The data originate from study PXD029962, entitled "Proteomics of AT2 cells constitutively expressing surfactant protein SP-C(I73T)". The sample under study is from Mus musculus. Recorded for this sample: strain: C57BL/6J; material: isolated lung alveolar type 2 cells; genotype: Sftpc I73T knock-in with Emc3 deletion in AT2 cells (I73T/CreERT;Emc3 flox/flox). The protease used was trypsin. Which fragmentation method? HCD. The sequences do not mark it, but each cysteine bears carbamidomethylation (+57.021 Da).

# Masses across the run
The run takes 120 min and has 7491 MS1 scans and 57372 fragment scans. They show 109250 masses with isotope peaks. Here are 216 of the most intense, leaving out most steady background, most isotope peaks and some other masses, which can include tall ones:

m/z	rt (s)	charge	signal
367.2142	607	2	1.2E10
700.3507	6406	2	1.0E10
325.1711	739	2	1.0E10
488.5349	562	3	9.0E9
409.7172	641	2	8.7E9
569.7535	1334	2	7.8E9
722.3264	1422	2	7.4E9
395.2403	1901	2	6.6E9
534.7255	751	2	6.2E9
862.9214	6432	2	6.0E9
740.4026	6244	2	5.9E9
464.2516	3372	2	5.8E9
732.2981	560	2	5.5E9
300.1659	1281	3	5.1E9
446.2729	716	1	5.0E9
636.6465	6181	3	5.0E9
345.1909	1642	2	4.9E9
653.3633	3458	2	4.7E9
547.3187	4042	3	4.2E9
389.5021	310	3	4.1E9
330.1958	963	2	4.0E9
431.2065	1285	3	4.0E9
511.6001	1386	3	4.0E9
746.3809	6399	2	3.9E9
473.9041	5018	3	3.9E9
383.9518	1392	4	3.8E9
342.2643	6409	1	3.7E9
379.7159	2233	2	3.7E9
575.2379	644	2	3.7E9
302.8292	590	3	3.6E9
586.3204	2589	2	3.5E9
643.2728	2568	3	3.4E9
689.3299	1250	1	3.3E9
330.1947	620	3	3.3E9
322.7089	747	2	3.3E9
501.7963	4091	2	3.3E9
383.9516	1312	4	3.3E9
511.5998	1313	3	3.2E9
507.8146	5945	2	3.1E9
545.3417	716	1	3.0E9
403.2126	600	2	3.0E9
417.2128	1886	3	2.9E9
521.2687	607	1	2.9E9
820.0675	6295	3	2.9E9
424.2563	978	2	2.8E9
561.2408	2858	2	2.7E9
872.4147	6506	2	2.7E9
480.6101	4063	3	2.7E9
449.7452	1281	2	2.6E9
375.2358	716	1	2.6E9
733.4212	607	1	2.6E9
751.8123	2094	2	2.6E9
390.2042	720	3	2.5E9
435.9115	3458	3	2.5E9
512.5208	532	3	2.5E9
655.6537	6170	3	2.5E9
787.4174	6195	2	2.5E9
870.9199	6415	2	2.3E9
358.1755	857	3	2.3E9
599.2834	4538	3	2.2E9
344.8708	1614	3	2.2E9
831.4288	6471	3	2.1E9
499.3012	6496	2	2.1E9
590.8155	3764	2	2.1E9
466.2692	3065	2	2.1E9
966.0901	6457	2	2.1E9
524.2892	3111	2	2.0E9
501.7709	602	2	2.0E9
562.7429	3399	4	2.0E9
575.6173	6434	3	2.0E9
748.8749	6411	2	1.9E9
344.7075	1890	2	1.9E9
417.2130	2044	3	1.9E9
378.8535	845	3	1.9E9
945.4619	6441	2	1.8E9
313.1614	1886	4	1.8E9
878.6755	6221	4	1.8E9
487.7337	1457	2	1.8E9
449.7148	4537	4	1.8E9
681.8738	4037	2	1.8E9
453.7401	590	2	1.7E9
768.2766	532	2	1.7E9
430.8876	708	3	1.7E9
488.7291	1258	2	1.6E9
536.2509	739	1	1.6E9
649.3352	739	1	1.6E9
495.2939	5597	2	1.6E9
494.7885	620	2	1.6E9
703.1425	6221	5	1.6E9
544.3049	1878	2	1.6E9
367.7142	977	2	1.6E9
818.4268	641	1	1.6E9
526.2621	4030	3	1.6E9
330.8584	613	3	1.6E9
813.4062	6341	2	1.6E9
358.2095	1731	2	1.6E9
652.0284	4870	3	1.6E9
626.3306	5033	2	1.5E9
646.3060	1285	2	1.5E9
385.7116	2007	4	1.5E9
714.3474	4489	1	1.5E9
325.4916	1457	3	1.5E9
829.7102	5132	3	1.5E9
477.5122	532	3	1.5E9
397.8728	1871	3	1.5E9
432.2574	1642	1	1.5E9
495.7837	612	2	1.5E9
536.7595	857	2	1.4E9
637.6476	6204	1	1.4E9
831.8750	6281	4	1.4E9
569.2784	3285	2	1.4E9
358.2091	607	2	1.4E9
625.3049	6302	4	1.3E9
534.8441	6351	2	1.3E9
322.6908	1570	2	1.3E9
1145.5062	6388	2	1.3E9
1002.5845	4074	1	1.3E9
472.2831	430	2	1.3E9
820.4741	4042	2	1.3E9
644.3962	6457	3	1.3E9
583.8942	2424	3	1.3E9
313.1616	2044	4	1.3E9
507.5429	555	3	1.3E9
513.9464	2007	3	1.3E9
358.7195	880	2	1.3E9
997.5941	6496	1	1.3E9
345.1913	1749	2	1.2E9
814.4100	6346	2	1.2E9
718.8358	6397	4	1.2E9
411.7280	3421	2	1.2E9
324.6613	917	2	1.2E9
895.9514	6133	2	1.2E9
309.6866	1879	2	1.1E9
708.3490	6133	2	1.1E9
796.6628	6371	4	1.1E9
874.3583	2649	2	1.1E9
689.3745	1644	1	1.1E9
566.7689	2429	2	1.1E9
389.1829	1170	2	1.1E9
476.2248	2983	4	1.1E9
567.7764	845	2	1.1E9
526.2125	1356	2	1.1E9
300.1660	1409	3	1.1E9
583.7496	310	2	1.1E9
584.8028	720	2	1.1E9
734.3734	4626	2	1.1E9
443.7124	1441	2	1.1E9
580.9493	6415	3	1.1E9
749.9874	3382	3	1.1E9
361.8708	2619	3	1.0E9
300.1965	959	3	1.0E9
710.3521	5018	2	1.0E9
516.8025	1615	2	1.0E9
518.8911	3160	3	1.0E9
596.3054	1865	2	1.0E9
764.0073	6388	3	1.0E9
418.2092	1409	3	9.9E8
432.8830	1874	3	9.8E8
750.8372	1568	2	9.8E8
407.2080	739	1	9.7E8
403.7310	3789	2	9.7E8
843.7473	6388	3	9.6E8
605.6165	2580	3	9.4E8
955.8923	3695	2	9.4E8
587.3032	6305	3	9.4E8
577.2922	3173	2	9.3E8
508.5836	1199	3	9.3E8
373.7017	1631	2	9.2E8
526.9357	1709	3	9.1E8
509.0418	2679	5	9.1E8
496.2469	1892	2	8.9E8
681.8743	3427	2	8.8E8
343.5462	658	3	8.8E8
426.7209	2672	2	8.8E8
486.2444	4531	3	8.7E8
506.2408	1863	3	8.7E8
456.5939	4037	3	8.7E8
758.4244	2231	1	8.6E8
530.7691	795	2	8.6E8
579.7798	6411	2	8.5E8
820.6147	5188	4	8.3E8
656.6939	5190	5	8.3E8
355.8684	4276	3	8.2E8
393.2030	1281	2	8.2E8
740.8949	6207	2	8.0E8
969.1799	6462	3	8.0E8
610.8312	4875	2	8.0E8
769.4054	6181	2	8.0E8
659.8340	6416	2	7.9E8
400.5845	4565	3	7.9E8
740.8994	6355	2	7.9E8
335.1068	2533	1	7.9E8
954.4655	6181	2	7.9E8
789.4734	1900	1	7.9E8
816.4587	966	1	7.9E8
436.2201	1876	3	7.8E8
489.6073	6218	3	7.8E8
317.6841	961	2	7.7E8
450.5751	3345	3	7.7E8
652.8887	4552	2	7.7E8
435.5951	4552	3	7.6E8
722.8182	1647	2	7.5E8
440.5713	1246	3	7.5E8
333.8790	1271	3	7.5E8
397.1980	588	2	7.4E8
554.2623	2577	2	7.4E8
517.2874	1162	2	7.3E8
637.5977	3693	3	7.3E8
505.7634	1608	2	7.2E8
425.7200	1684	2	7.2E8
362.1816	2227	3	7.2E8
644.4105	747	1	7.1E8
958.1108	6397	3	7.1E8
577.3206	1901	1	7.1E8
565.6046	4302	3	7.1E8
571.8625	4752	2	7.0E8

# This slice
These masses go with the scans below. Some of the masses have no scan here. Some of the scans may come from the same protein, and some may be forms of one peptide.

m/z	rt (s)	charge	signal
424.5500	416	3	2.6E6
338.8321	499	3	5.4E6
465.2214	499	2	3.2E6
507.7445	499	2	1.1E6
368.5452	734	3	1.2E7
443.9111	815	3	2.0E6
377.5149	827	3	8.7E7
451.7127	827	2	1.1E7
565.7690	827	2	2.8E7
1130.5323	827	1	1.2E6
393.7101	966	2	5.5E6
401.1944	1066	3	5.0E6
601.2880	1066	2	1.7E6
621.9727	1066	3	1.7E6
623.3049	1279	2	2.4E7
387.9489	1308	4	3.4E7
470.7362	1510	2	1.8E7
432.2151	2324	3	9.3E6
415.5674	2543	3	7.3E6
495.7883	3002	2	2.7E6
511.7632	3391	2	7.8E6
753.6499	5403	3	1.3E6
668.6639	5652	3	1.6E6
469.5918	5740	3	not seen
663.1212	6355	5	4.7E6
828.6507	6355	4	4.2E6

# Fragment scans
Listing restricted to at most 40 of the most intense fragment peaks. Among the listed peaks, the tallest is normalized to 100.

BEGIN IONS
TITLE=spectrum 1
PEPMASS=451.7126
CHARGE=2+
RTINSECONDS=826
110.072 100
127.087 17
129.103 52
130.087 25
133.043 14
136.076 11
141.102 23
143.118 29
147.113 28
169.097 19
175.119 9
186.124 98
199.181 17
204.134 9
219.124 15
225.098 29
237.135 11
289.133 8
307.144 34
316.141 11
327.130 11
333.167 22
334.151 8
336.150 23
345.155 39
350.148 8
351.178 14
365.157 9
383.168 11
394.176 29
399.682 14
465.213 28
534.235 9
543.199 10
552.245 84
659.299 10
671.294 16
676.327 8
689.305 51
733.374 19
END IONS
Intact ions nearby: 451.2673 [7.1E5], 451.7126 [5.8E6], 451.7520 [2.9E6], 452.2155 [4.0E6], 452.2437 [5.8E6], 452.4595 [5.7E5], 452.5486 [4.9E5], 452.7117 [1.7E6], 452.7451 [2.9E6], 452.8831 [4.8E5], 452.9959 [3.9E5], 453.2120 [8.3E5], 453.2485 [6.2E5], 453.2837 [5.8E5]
Peak assignments: 147.113 is y1+, 307.144 is y2+, 394.176 is y3+, 465.213 is y4+, 552.245 is y5+, 689.305 is y6+, 345.155 is y6++, 351.178 is b3+, 129.103 is y1-H2O+, 130.087 is y1-NH3+, 289.133 is y2-H2O+, 534.235 is y5-H2O+, 671.294 is y6-H2O+, 336.150 is y6-H2O++, 333.167 is b3-H2O+, 334.151 is b3-NH3+, 186.124 is a2+, 225.098 is int. HS, 237.135 is int. VH, 383.168 is int. HSAS, 110.072 is immonium H, 133.043 is immonium C(cam)
Sequence: NVHSASCK
Posterior probability: 0.99
From: Chitinase-like protein 4 (Chil4, Q91Z98)

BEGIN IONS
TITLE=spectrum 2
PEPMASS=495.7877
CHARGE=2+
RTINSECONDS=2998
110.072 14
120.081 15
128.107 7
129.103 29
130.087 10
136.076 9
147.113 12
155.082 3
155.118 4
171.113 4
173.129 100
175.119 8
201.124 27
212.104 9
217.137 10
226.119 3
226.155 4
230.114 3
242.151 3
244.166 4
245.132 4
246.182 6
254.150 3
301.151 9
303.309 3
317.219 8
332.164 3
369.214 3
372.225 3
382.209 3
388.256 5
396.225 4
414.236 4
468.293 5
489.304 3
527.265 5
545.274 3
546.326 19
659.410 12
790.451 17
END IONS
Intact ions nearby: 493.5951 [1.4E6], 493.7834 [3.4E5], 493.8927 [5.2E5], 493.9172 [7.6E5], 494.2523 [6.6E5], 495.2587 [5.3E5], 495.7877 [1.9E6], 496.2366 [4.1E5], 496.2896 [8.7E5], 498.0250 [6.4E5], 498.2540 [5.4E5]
Peak assignments: 147.113 is y1+, 246.182 is y2+, 317.219 is y3+, 388.256 is y4+, 489.304 is y5+, 546.326 is y6+, 659.410 is y7+, 790.451 is y8+, 201.124 is b2+, 332.164 is b3+, 129.103 is y1-H2O+, 130.087 is y1-NH3+, 173.129 is a2+, 171.113 is int. LG, 212.104 is int. GTA-H2O, 217.137 is int. ML-CO, 230.114 is int. GTA, 242.151 is int. AAV, 245.132 is int. ML, 301.151 is int. GTAA
Sequence: TVMLGTAAVK
Posterior probability: 0.99
From: Ras-related protein Rab-25 (Rab25, Q9WTL2)

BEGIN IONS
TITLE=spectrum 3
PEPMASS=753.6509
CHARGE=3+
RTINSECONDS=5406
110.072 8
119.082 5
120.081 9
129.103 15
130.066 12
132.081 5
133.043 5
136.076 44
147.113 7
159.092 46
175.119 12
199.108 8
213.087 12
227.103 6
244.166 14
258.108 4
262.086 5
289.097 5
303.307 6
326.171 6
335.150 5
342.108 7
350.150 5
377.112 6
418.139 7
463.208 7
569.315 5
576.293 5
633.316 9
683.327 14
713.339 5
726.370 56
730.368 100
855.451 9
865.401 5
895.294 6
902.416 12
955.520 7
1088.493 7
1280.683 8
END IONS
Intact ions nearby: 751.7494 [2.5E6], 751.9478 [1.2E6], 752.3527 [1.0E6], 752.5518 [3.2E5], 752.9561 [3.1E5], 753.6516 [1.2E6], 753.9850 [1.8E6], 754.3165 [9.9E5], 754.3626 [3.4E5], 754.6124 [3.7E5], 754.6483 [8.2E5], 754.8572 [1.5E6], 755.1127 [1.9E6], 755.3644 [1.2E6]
Peak assignments: 175.119 is y1+, 335.150 is y2+, 463.208 is y3+, 576.293 is y4+, 633.316 is y5+, 730.368 is y6+, 902.416 is y8+, 1088.493 is y9+, 262.086 is b2+, 895.294 is b7+, 713.339 is y6-NH3+, 213.087 is int. DP, 258.108 is int. QE, 289.097 is int. CQ, 350.150 is int. YW, 377.112 is int. CSE, 418.139 is int. ECQ, 133.043 is immonium C(cam), 136.076 is immonium Y, 159.092 is immonium W
Sequence: TCSECQELYWGDPGLQCR
Posterior probability: 0.99
From: Laminin subunit beta-2 (Lamb2, Q61292)

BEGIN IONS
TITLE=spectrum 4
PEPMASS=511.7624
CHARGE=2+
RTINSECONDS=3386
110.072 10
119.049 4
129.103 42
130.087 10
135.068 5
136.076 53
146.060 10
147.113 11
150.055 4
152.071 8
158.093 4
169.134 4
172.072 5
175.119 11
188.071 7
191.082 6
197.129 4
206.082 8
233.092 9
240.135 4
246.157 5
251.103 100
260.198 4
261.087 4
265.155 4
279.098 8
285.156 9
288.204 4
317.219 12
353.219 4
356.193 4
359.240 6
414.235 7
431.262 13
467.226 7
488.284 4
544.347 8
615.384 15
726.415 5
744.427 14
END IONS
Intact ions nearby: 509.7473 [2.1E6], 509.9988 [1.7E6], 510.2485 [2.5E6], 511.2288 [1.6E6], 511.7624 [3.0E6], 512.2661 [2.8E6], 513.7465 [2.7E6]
Peak assignments: 147.113 is y1+, 260.198 is y2+, 317.219 is y3+, 431.262 is y4+, 544.347 is y5+, 615.384 is y6+, 744.427 is y7+, 279.098 is b2+, 129.103 is y1-H2O+, 130.087 is y1-NH3+, 414.235 is y4-NH3+, 726.415 is y7-H2O+, 261.087 is b2-H2O+, 251.103 is a2+, 172.072 is int. NG, 285.156 is int. LNG, 356.193 is int. ALNG, 136.076 is immonium Y
Sequence: DYEALNGLK
Posterior probability: 0.99
From: Chitinase-like protein 4 (Chil4, Q91Z98) (or a close relative)

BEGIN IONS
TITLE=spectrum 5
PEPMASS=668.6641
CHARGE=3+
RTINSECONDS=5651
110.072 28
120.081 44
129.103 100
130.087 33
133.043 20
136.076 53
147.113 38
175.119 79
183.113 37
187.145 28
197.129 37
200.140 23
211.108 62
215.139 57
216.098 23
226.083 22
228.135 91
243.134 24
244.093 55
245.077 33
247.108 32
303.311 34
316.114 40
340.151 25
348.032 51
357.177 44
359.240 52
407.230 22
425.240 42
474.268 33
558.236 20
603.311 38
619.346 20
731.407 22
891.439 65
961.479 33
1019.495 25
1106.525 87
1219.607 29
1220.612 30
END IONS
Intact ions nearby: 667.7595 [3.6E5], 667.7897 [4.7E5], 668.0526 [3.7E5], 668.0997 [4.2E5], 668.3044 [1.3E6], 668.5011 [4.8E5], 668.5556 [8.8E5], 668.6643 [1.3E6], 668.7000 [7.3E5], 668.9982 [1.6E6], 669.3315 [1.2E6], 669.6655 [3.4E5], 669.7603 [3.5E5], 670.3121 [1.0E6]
Peak assignments: 175.119 is y1+, 359.240 is y3+, 474.268 is y4+, 603.311 is y5+, 731.407 is y6+, 891.439 is y7+, 1019.495 is y8+, 1106.525 is y9+, 1219.607 is y10+, 228.135 is b2+, 357.177 is b3+, 211.108 is b2-NH3+, 340.151 is b3-NH3+, 200.140 is a2+, 215.139 is int. EI-CO, 216.098 is int. SQ, 226.083 is int. NE-H2O, 243.134 is int. EI, 244.093 is int. NE, 245.077 is int. ED, 316.114 is int. EDA, 133.043 is immonium C(cam), 1220.612 is y10+ isotope
Sequence: LNEIEDALSQCKEDLAR
Posterior probability: 0.99
From: Keratin, type II cytoskeletal 1 (Krt1, P04104) (or a close relative), a common contaminant

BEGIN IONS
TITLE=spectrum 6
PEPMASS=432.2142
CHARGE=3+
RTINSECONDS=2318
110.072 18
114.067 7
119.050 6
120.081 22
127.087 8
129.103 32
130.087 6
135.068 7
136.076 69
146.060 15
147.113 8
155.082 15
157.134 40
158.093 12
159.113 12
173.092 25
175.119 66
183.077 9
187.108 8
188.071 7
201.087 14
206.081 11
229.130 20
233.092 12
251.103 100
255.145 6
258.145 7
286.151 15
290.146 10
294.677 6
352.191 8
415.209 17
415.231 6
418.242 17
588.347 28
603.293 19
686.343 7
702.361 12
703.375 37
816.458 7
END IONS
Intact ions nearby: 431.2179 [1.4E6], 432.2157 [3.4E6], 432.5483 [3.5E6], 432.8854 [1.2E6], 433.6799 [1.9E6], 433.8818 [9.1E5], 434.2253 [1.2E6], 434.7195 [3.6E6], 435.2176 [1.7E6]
Peak assignments: 175.119 is y1+, 290.146 is y2+, 418.242 is y3+, 588.347 is y5+, 294.677 is y5++, 703.375 is y6+, 352.191 is y6++, 816.458 is y7+, 158.093 is y1-NH3+, 686.343 is y6-NH3+, 251.103 is a2+, 173.092 is int. EA-CO, 183.077 is int. EA-H2O, 201.087 is int. EA, 136.076 is immonium Y
Sequence: DYEALN[Deamidated]GLKDR
Posterior probability: 0.99
From: Chitinase-like protein 4 (Chil4, Q91Z98)

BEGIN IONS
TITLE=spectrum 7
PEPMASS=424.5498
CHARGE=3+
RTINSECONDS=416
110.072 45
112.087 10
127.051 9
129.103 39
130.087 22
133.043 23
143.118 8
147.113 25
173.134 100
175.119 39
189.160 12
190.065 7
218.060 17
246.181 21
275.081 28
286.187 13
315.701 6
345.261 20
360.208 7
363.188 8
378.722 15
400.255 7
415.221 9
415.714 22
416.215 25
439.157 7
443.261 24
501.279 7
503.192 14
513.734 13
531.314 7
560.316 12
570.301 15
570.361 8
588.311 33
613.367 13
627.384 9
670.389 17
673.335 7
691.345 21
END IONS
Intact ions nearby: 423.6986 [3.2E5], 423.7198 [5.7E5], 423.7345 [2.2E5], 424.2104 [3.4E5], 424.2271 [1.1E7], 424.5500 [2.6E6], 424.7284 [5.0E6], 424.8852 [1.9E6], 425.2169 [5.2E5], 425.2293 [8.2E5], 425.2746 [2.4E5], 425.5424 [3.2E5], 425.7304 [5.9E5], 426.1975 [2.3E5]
Peak assignments: 147.113 is y1+, 246.181 is y2+, 501.279 is b5+, 588.311 is b6+, 363.188 is b7++, 513.734 is b10++, 129.103 is y1-H2O+, 130.087 is y1-NH3+, 570.301 is b6-H2O+, 560.316 is a6+, 439.157 is int. HEGD, 110.072 is immonium H, 112.087 is immonium R-NH3
Sequence: RSVSASHEGDVK
Posterior probability: 0.90
From: Delta(14)-sterol reductase LBR (Lbr, Q3U9G9)

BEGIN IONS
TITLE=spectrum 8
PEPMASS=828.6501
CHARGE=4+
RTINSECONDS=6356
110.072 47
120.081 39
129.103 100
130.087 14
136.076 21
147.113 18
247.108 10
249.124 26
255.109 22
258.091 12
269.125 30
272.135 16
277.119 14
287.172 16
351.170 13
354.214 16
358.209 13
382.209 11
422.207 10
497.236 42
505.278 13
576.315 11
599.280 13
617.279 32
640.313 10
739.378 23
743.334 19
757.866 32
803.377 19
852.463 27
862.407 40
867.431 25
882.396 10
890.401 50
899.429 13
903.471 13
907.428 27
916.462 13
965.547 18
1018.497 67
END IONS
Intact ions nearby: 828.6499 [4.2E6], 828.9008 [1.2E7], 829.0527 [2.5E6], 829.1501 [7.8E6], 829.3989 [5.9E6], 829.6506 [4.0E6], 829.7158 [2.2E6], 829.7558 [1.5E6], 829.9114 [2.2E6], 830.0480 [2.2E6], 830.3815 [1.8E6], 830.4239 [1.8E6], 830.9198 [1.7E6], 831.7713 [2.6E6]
Peak assignments: 147.113 is y1+, 351.170 is y3+, 422.207 is y4+, 640.313 is y6+, 803.377 is y7+, 916.462 is y8+, 899.429 is y15++, 272.135 is b2+, 599.280 is b5+, 743.334 is b7+, 890.401 is b8+, 1018.497 is b9+, 757.866 is b14++, 129.103 is y1-H2O+, 130.087 is y1-NH3+, 277.119 is y2-NH3+, 287.172 is y3-CH4SO+, 358.209 is y4-CH4SO+, 505.278 is y5-CH4SO+, 576.315 is y6-CH4SO+, 739.378 is y7-CH4SO+, 852.463 is y8-CH4SO+, 965.547 is y9-CH4SO+, 867.431 is y15-CH4SO++, 255.109 is b2-NH3+, 862.407 is a8+, 258.091 is int. PC, 269.125 is int. PGN, 382.209 is int. PGNI, 497.236 is int. PGNID, 110.072 is immonium H, 120.081 is immonium F, 136.076 is immonium Y
Sequence: DRPTEGSFKPGNIDPCLCTHLIYAFAGM[Oxidation]K
Posterior probability: 0.90
From: Chitinase-like protein 4 (Chil4, Q91Z98)

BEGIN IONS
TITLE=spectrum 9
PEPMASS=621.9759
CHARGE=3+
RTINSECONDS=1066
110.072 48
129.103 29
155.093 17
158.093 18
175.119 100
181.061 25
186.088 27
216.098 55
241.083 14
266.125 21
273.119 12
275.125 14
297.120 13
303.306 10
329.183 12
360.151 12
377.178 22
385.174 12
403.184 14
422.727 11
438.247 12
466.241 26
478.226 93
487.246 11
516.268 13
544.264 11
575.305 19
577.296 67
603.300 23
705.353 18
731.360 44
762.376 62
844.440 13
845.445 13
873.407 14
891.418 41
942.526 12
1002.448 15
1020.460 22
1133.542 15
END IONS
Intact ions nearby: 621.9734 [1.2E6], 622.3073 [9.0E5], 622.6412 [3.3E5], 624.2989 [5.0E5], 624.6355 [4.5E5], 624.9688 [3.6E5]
Peak assignments: 175.119 is y1+, 377.178 is y3+, 478.226 is y4+, 577.296 is y5+, 705.353 is y6+, 762.376 is y7+, 891.418 is y8+, 1020.460 is y9+, 1133.542 is y10+, 216.098 is b2+, 329.183 is b3+, 466.241 is b4+, 603.300 is b5+, 731.360 is b6+, 844.440 is b7+, 422.727 is b7++, 487.246 is b8++, 158.093 is y1-NH3+, 273.119 is y2-NH3+, 360.151 is y3-NH3+, 873.407 is y8-H2O+, 1002.448 is y9-H2O+, 438.247 is a4+, 575.305 is a5+, 186.088 is int. GQ, 266.125 is int. HQ, 275.125 is int. HH, 403.184 is int. HHQ, 516.268 is int. QLHH, 110.072 is immonium H, 845.445 is b7+ isotope
Sequence: SQLHHQLEEGQVTSDR
Posterior probability: 0.90
From: Unconventional myosin-Va (Myo5c, E9Q1F5)

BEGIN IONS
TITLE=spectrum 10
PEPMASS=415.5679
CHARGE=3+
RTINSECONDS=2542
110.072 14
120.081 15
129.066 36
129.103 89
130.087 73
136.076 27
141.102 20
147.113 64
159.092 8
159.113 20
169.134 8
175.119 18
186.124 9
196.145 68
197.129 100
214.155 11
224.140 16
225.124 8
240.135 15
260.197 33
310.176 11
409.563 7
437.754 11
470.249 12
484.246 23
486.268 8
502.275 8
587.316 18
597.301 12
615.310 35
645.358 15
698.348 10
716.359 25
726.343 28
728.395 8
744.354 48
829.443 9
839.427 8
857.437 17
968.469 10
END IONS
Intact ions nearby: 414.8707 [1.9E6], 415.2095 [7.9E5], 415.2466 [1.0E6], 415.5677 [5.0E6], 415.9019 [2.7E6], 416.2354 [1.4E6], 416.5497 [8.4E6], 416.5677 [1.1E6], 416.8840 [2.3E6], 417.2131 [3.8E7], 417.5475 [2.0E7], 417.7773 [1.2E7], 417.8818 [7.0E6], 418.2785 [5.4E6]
Peak assignments: 147.113 is y1+, 260.197 is y2+, 437.754 is y7++, 502.275 is y8++, 129.103 is y1-H2O+, 130.087 is y1-NH3+, 224.140 is b2-H2O+, 225.124 is b2-NH3+, 839.427 is b7-NH3+, 968.469 is b8-NH3+, 484.246 is b8-H2O++, 214.155 is a2+, 409.563 is p-H2O+++, 486.268 is int. ESLR
Sequence: QIESLREEIK
Posterior probability: 0.90
From: Unconventional myosin-Va (Myo5c, E9Q1F5)

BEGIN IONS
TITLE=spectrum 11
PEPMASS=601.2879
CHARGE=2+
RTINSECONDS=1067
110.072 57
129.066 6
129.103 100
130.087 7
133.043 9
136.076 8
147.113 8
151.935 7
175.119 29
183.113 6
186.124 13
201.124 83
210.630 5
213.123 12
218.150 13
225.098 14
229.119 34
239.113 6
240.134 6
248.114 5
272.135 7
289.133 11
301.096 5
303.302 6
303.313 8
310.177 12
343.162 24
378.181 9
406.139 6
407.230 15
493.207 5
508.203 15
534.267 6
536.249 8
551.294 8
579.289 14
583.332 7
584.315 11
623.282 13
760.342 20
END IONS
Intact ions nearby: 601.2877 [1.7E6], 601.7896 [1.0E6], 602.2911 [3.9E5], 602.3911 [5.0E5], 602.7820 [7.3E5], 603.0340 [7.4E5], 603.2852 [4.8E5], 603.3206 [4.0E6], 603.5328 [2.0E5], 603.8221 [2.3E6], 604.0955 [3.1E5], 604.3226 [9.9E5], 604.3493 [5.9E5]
Peak assignments: 218.150 is y2+, 378.181 is y3+, 536.249 is y5+, 623.282 is y6+, 760.342 is y7+, 229.119 is b2+, 343.162 is b3+, 579.289 is b5+, 201.124 is a2+, 551.294 is a5+, 225.098 is int. HS, 289.133 is int. CK, 406.139 is int. SASC, 110.072 is immonium H, 133.043 is immonium C(cam)
Sequence: DLNVHSASCKA
Posterior probability: 0.99
From: Chitinase-like protein 4 (Chil4, Q91Z98)

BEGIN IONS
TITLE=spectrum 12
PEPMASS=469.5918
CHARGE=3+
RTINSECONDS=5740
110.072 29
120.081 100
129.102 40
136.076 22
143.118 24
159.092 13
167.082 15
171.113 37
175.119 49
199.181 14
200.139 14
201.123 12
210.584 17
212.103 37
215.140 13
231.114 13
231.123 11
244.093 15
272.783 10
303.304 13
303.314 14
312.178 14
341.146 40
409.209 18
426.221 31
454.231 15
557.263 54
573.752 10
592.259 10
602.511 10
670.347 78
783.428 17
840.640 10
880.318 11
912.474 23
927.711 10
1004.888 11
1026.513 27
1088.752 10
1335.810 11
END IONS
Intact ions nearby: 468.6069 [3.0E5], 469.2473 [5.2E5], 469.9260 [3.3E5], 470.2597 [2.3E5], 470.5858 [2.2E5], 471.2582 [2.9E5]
Peak assignments: 175.119 is y1+, 312.178 is y2+, 426.221 is y3+, 557.263 is y4+, 670.347 is y5+, 783.428 is y6+, 912.474 is y7+, 1026.513 is y8+, 171.113 is b2+, 143.118 is a2+, 212.103 is int. PN, 244.093 is int. NE, 341.146 is int. PNE, 454.231 is int. LPNE, 110.072 is immonium H
Sequence: LGLPNELLMNHR
Posterior probability: 0.99
From: X-linked retinitis pigmentosa GTPase regulator (Rpgr, Q9R0X5)

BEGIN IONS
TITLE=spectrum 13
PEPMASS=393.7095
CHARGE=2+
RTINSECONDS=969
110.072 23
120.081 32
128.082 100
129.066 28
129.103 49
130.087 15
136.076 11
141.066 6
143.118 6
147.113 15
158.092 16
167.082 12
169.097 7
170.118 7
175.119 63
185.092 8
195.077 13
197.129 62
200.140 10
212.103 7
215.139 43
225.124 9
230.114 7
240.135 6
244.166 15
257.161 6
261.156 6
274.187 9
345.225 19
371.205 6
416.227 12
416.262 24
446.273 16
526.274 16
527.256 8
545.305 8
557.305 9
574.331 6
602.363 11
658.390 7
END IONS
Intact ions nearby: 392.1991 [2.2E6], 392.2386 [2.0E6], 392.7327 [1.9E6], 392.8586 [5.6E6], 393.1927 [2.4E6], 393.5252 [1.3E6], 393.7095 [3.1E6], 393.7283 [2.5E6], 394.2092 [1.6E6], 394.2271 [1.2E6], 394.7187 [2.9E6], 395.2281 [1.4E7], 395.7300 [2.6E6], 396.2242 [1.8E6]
Peak assignments: 175.119 is y1+, 345.225 is y3+, 446.273 is y4+, 158.092 is y1-NH3+
Sequence: EPNTGLR
Posterior probability: 0.95
From: Uncharacterized protein (C530025M09Rik, Q8C466)

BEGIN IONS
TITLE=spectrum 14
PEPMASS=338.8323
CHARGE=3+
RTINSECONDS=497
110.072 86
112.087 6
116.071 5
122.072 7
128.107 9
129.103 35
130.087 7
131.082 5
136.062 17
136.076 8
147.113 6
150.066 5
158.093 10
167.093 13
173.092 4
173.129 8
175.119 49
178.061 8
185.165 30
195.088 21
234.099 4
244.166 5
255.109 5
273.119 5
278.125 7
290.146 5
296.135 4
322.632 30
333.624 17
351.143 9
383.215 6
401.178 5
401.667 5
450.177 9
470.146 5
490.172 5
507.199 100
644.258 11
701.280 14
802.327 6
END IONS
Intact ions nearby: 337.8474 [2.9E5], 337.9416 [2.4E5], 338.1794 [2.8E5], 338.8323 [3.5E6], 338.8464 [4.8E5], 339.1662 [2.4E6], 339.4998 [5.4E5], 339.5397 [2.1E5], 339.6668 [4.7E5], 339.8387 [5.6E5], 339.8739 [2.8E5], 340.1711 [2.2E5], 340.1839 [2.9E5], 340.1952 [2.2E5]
Peak assignments: 175.119 is y1+, 290.146 is y2+, 450.177 is y3+, 507.199 is y4+, 644.258 is y5+, 322.632 is y5++, 701.280 is y6+, 351.143 is y6++, 802.327 is y7+, 401.667 is y7++, 158.093 is y1-NH3+, 273.119 is y2-NH3+, 490.172 is y4-NH3+, 185.165 is a2+, 167.093 is int. GH-CO, 195.088 is int. GH, 278.125 is int. TGH-H2O, 296.135 is int. TGH, 470.146 is int. HGCD, 110.072 is immonium H, 112.087 is immonium R-NH3
Sequence: LVTGHGCDR
Posterior probability: 0.99
From: Laminin subunit beta-2 (Lamb2, Q61292)

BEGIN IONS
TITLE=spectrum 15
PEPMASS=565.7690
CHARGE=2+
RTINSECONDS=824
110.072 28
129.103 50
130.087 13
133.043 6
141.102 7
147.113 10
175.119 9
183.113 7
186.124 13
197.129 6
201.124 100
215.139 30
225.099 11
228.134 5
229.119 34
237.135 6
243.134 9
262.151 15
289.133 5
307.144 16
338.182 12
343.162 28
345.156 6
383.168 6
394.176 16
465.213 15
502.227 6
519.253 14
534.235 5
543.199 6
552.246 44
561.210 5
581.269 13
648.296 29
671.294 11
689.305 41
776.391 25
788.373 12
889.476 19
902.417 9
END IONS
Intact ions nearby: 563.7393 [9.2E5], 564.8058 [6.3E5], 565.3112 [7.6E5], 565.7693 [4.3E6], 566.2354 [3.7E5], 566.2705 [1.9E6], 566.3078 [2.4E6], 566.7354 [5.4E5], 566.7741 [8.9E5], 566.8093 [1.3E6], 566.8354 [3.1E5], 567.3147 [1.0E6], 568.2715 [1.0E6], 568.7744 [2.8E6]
Against scan 11, this peptide measures about 71.04 Da lighter. Recurring here: that scan's b2+ and b3+. Shifted by that mass: that scan's y2+ to 147.113 (y1+ here), y3+ to 307.144 (y2+ here), y5+ to 465.213 (y4+ here), y6+ to 552.246 (y5+ here), y7+ to 689.305 (y6+ here).
Peak assignments: 147.113 is y1+, 307.144 is y2+, 394.176 is y3+, 465.213 is y4+, 552.246 is y5+, 689.305 is y6+, 345.156 is y6++, 788.373 is y7+, 902.417 is y8+, 229.119 is b2+, 343.162 is b3+, 129.103 is y1-H2O+, 130.087 is y1-NH3+, 289.133 is y2-H2O+, 534.235 is y5-H2O+, 671.294 is y6-H2O+, 201.124 is a2+, 225.099 is int. HS, 228.134 is int. LN, 237.135 is int. VH, 383.168 is int. HSAS, 110.072 is immonium H, 133.043 is immonium C(cam)
Sequence: DLNVHSASCK
Posterior probability: 0.99
From: Chitinase-like protein 4 (Chil4, Q91Z98)

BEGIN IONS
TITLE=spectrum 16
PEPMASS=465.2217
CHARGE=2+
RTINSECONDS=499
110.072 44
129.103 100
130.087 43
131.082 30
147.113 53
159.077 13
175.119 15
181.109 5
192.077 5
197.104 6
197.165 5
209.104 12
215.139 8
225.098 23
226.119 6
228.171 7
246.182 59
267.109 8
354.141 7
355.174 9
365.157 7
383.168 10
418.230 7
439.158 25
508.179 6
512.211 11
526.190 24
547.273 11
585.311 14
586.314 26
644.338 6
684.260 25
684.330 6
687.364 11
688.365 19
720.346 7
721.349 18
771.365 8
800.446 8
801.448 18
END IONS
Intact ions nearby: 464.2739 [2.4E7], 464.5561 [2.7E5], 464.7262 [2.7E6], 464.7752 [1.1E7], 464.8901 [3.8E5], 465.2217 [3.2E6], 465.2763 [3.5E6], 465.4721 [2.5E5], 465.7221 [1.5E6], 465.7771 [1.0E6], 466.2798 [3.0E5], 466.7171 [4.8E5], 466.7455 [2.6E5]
Relative to scan 7, the neutral mass is about 342.20 Da lighter. Recurring here: that scan's y1+ and y2+. Moved by the same mass: scan 7's b5+ to 159.077 (b2+ here).
Peak assignments: 147.113 is y1+, 246.182 is y2+, 418.230 is y4+, 547.273 is y5+, 684.330 is y6+, 771.365 is y7+, 159.077 is b2+, 383.168 is b4+, 512.211 is b5+, 684.260 is b7+, 129.103 is y1-H2O+, 130.087 is y1-NH3+, 228.171 is y2-H2O+, 365.157 is b4-H2O+, 131.082 is a2+, 355.174 is a4+, 197.104 is int. SH-CO, 225.098 is int. SH, 267.109 is int. HE, 354.141 is int. SHE, 439.158 is int. HEGD, 110.072 is immonium H
Sequence: SASHEGDVK
Posterior probability: 0.99
From: Delta(14)-sterol reductase LBR (Lbr, Q3U9G9)

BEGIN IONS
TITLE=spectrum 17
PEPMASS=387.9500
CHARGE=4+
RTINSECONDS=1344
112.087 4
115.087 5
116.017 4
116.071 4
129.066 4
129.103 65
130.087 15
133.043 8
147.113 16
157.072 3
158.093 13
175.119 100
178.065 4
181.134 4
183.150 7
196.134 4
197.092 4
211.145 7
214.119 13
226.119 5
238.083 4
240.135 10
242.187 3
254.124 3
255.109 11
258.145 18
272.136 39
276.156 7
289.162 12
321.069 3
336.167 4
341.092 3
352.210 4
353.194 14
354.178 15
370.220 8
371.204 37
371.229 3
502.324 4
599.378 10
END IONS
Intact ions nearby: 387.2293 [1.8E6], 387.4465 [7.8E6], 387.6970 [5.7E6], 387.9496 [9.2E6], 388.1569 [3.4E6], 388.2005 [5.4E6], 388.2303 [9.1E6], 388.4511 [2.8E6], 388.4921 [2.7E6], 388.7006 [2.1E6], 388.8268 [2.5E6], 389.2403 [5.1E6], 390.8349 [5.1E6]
Peak assignments: no assignments
Sequence: no confident match

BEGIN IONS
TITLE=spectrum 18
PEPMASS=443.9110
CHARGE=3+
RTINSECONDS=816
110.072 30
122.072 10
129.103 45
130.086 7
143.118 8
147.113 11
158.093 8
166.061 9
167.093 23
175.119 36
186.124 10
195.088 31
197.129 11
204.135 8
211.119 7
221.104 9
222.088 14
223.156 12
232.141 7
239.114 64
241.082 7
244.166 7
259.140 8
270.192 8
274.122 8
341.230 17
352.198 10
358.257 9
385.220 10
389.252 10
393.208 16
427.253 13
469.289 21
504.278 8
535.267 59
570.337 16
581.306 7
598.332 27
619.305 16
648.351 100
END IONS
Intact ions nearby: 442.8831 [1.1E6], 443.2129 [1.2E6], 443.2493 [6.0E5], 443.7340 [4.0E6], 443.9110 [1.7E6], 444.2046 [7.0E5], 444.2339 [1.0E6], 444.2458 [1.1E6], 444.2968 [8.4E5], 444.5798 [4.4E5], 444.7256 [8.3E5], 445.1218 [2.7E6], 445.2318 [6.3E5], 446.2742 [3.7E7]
Peak assignments: 147.113 is y1+, 204.135 is y2+, 389.252 is y4+, 504.278 is y5+, 619.305 is y6+, 270.192 is b2+, 341.230 is b3+, 469.289 is b4+, 598.332 is b5+, 129.103 is y1-H2O+, 130.086 is y1-NH3+, 186.124 is y2-H2O+, 581.306 is b5-NH3+, 570.337 is a5+
Sequence: RLAQELDDGKGK
Posterior probability: 0.99
From: Phosphoacetylglucosamine mutase (Pgm3, Q9CYR6)

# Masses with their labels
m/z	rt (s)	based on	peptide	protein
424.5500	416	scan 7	RSVSASHEGDVK	Lbr
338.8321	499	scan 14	LVTGHGCDR	Lamb2
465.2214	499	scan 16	SASHEGDVK	Lbr
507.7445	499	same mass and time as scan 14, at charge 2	LVTGHGCDR	Lamb2
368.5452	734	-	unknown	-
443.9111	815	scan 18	RLAQELDDGKGK	Pgm3
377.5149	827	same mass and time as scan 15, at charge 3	DLNVHSASCK	Chil4
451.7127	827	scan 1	NVHSASCK	Chil4
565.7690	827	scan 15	DLNVHSASCK	Chil4
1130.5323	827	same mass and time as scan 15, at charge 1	DLNVHSASCK	Chil4
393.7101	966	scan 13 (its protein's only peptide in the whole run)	EPNTGLR	Uncharacterized protein (Q8C466) (rests on one peptide)
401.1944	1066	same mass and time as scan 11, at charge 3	DLNVHSASCKA	Chil4
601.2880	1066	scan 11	DLNVHSASCKA	Chil4
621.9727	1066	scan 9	SQLHHQLEEGQVTSDR	Myo5c
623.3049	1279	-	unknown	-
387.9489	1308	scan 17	unknown	-
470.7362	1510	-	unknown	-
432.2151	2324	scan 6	DYEALN[Deamidated]GLKDR	Chil4
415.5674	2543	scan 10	QIESLREEIK	Myo5c
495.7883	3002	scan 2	TVMLGTAAVK	Rab25
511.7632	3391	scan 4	DYEALNGLK	Chil4 (or a close relative)
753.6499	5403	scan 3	TCSECQELYWGDPGLQCR	Lamb2
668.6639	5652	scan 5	LNEIEDALSQCKEDLAR	Krt1 (or a close relative), a contaminant
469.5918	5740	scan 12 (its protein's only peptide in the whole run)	LGLPNELLMNHR	Rpgr (rests on one peptide)
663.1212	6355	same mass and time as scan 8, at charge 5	DRPTEGSFKPGNIDPCLCTHLIYAFAGM[Oxidation]K	Chil4
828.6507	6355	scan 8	DRPTEGSFKPGNIDPCLCTHLIYAFAGM[Oxidation]K	Chil4

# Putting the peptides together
- Scans 1, 4, 6, 8, 11 and 15: 6 peptides of Chitinase-like protein 4 (Chil4, Q91Z98). These scans cover residues 34-62, 76-86 and 386-396 of its 402 residues. 1 of the peptides could also come from a close relative.
- Scans 3 and 14: 2 peptides of Laminin subunit beta-2 (Lamb2, Q61292). These scans cover residues 499-507 and 1125-1142 of its 1799 residues.
- Scans 7 and 16: 2 peptides of Delta(14)-sterol reductase LBR (Lbr, Q3U9G9). These scans cover residues 100-111 of its 626 residues.
- Scans 9 and 10: 2 peptides of Unconventional myosin-Va (Myo5c, E9Q1F5). These scans cover residues 1025-1034 and 1041-1056 of its 1742 residues.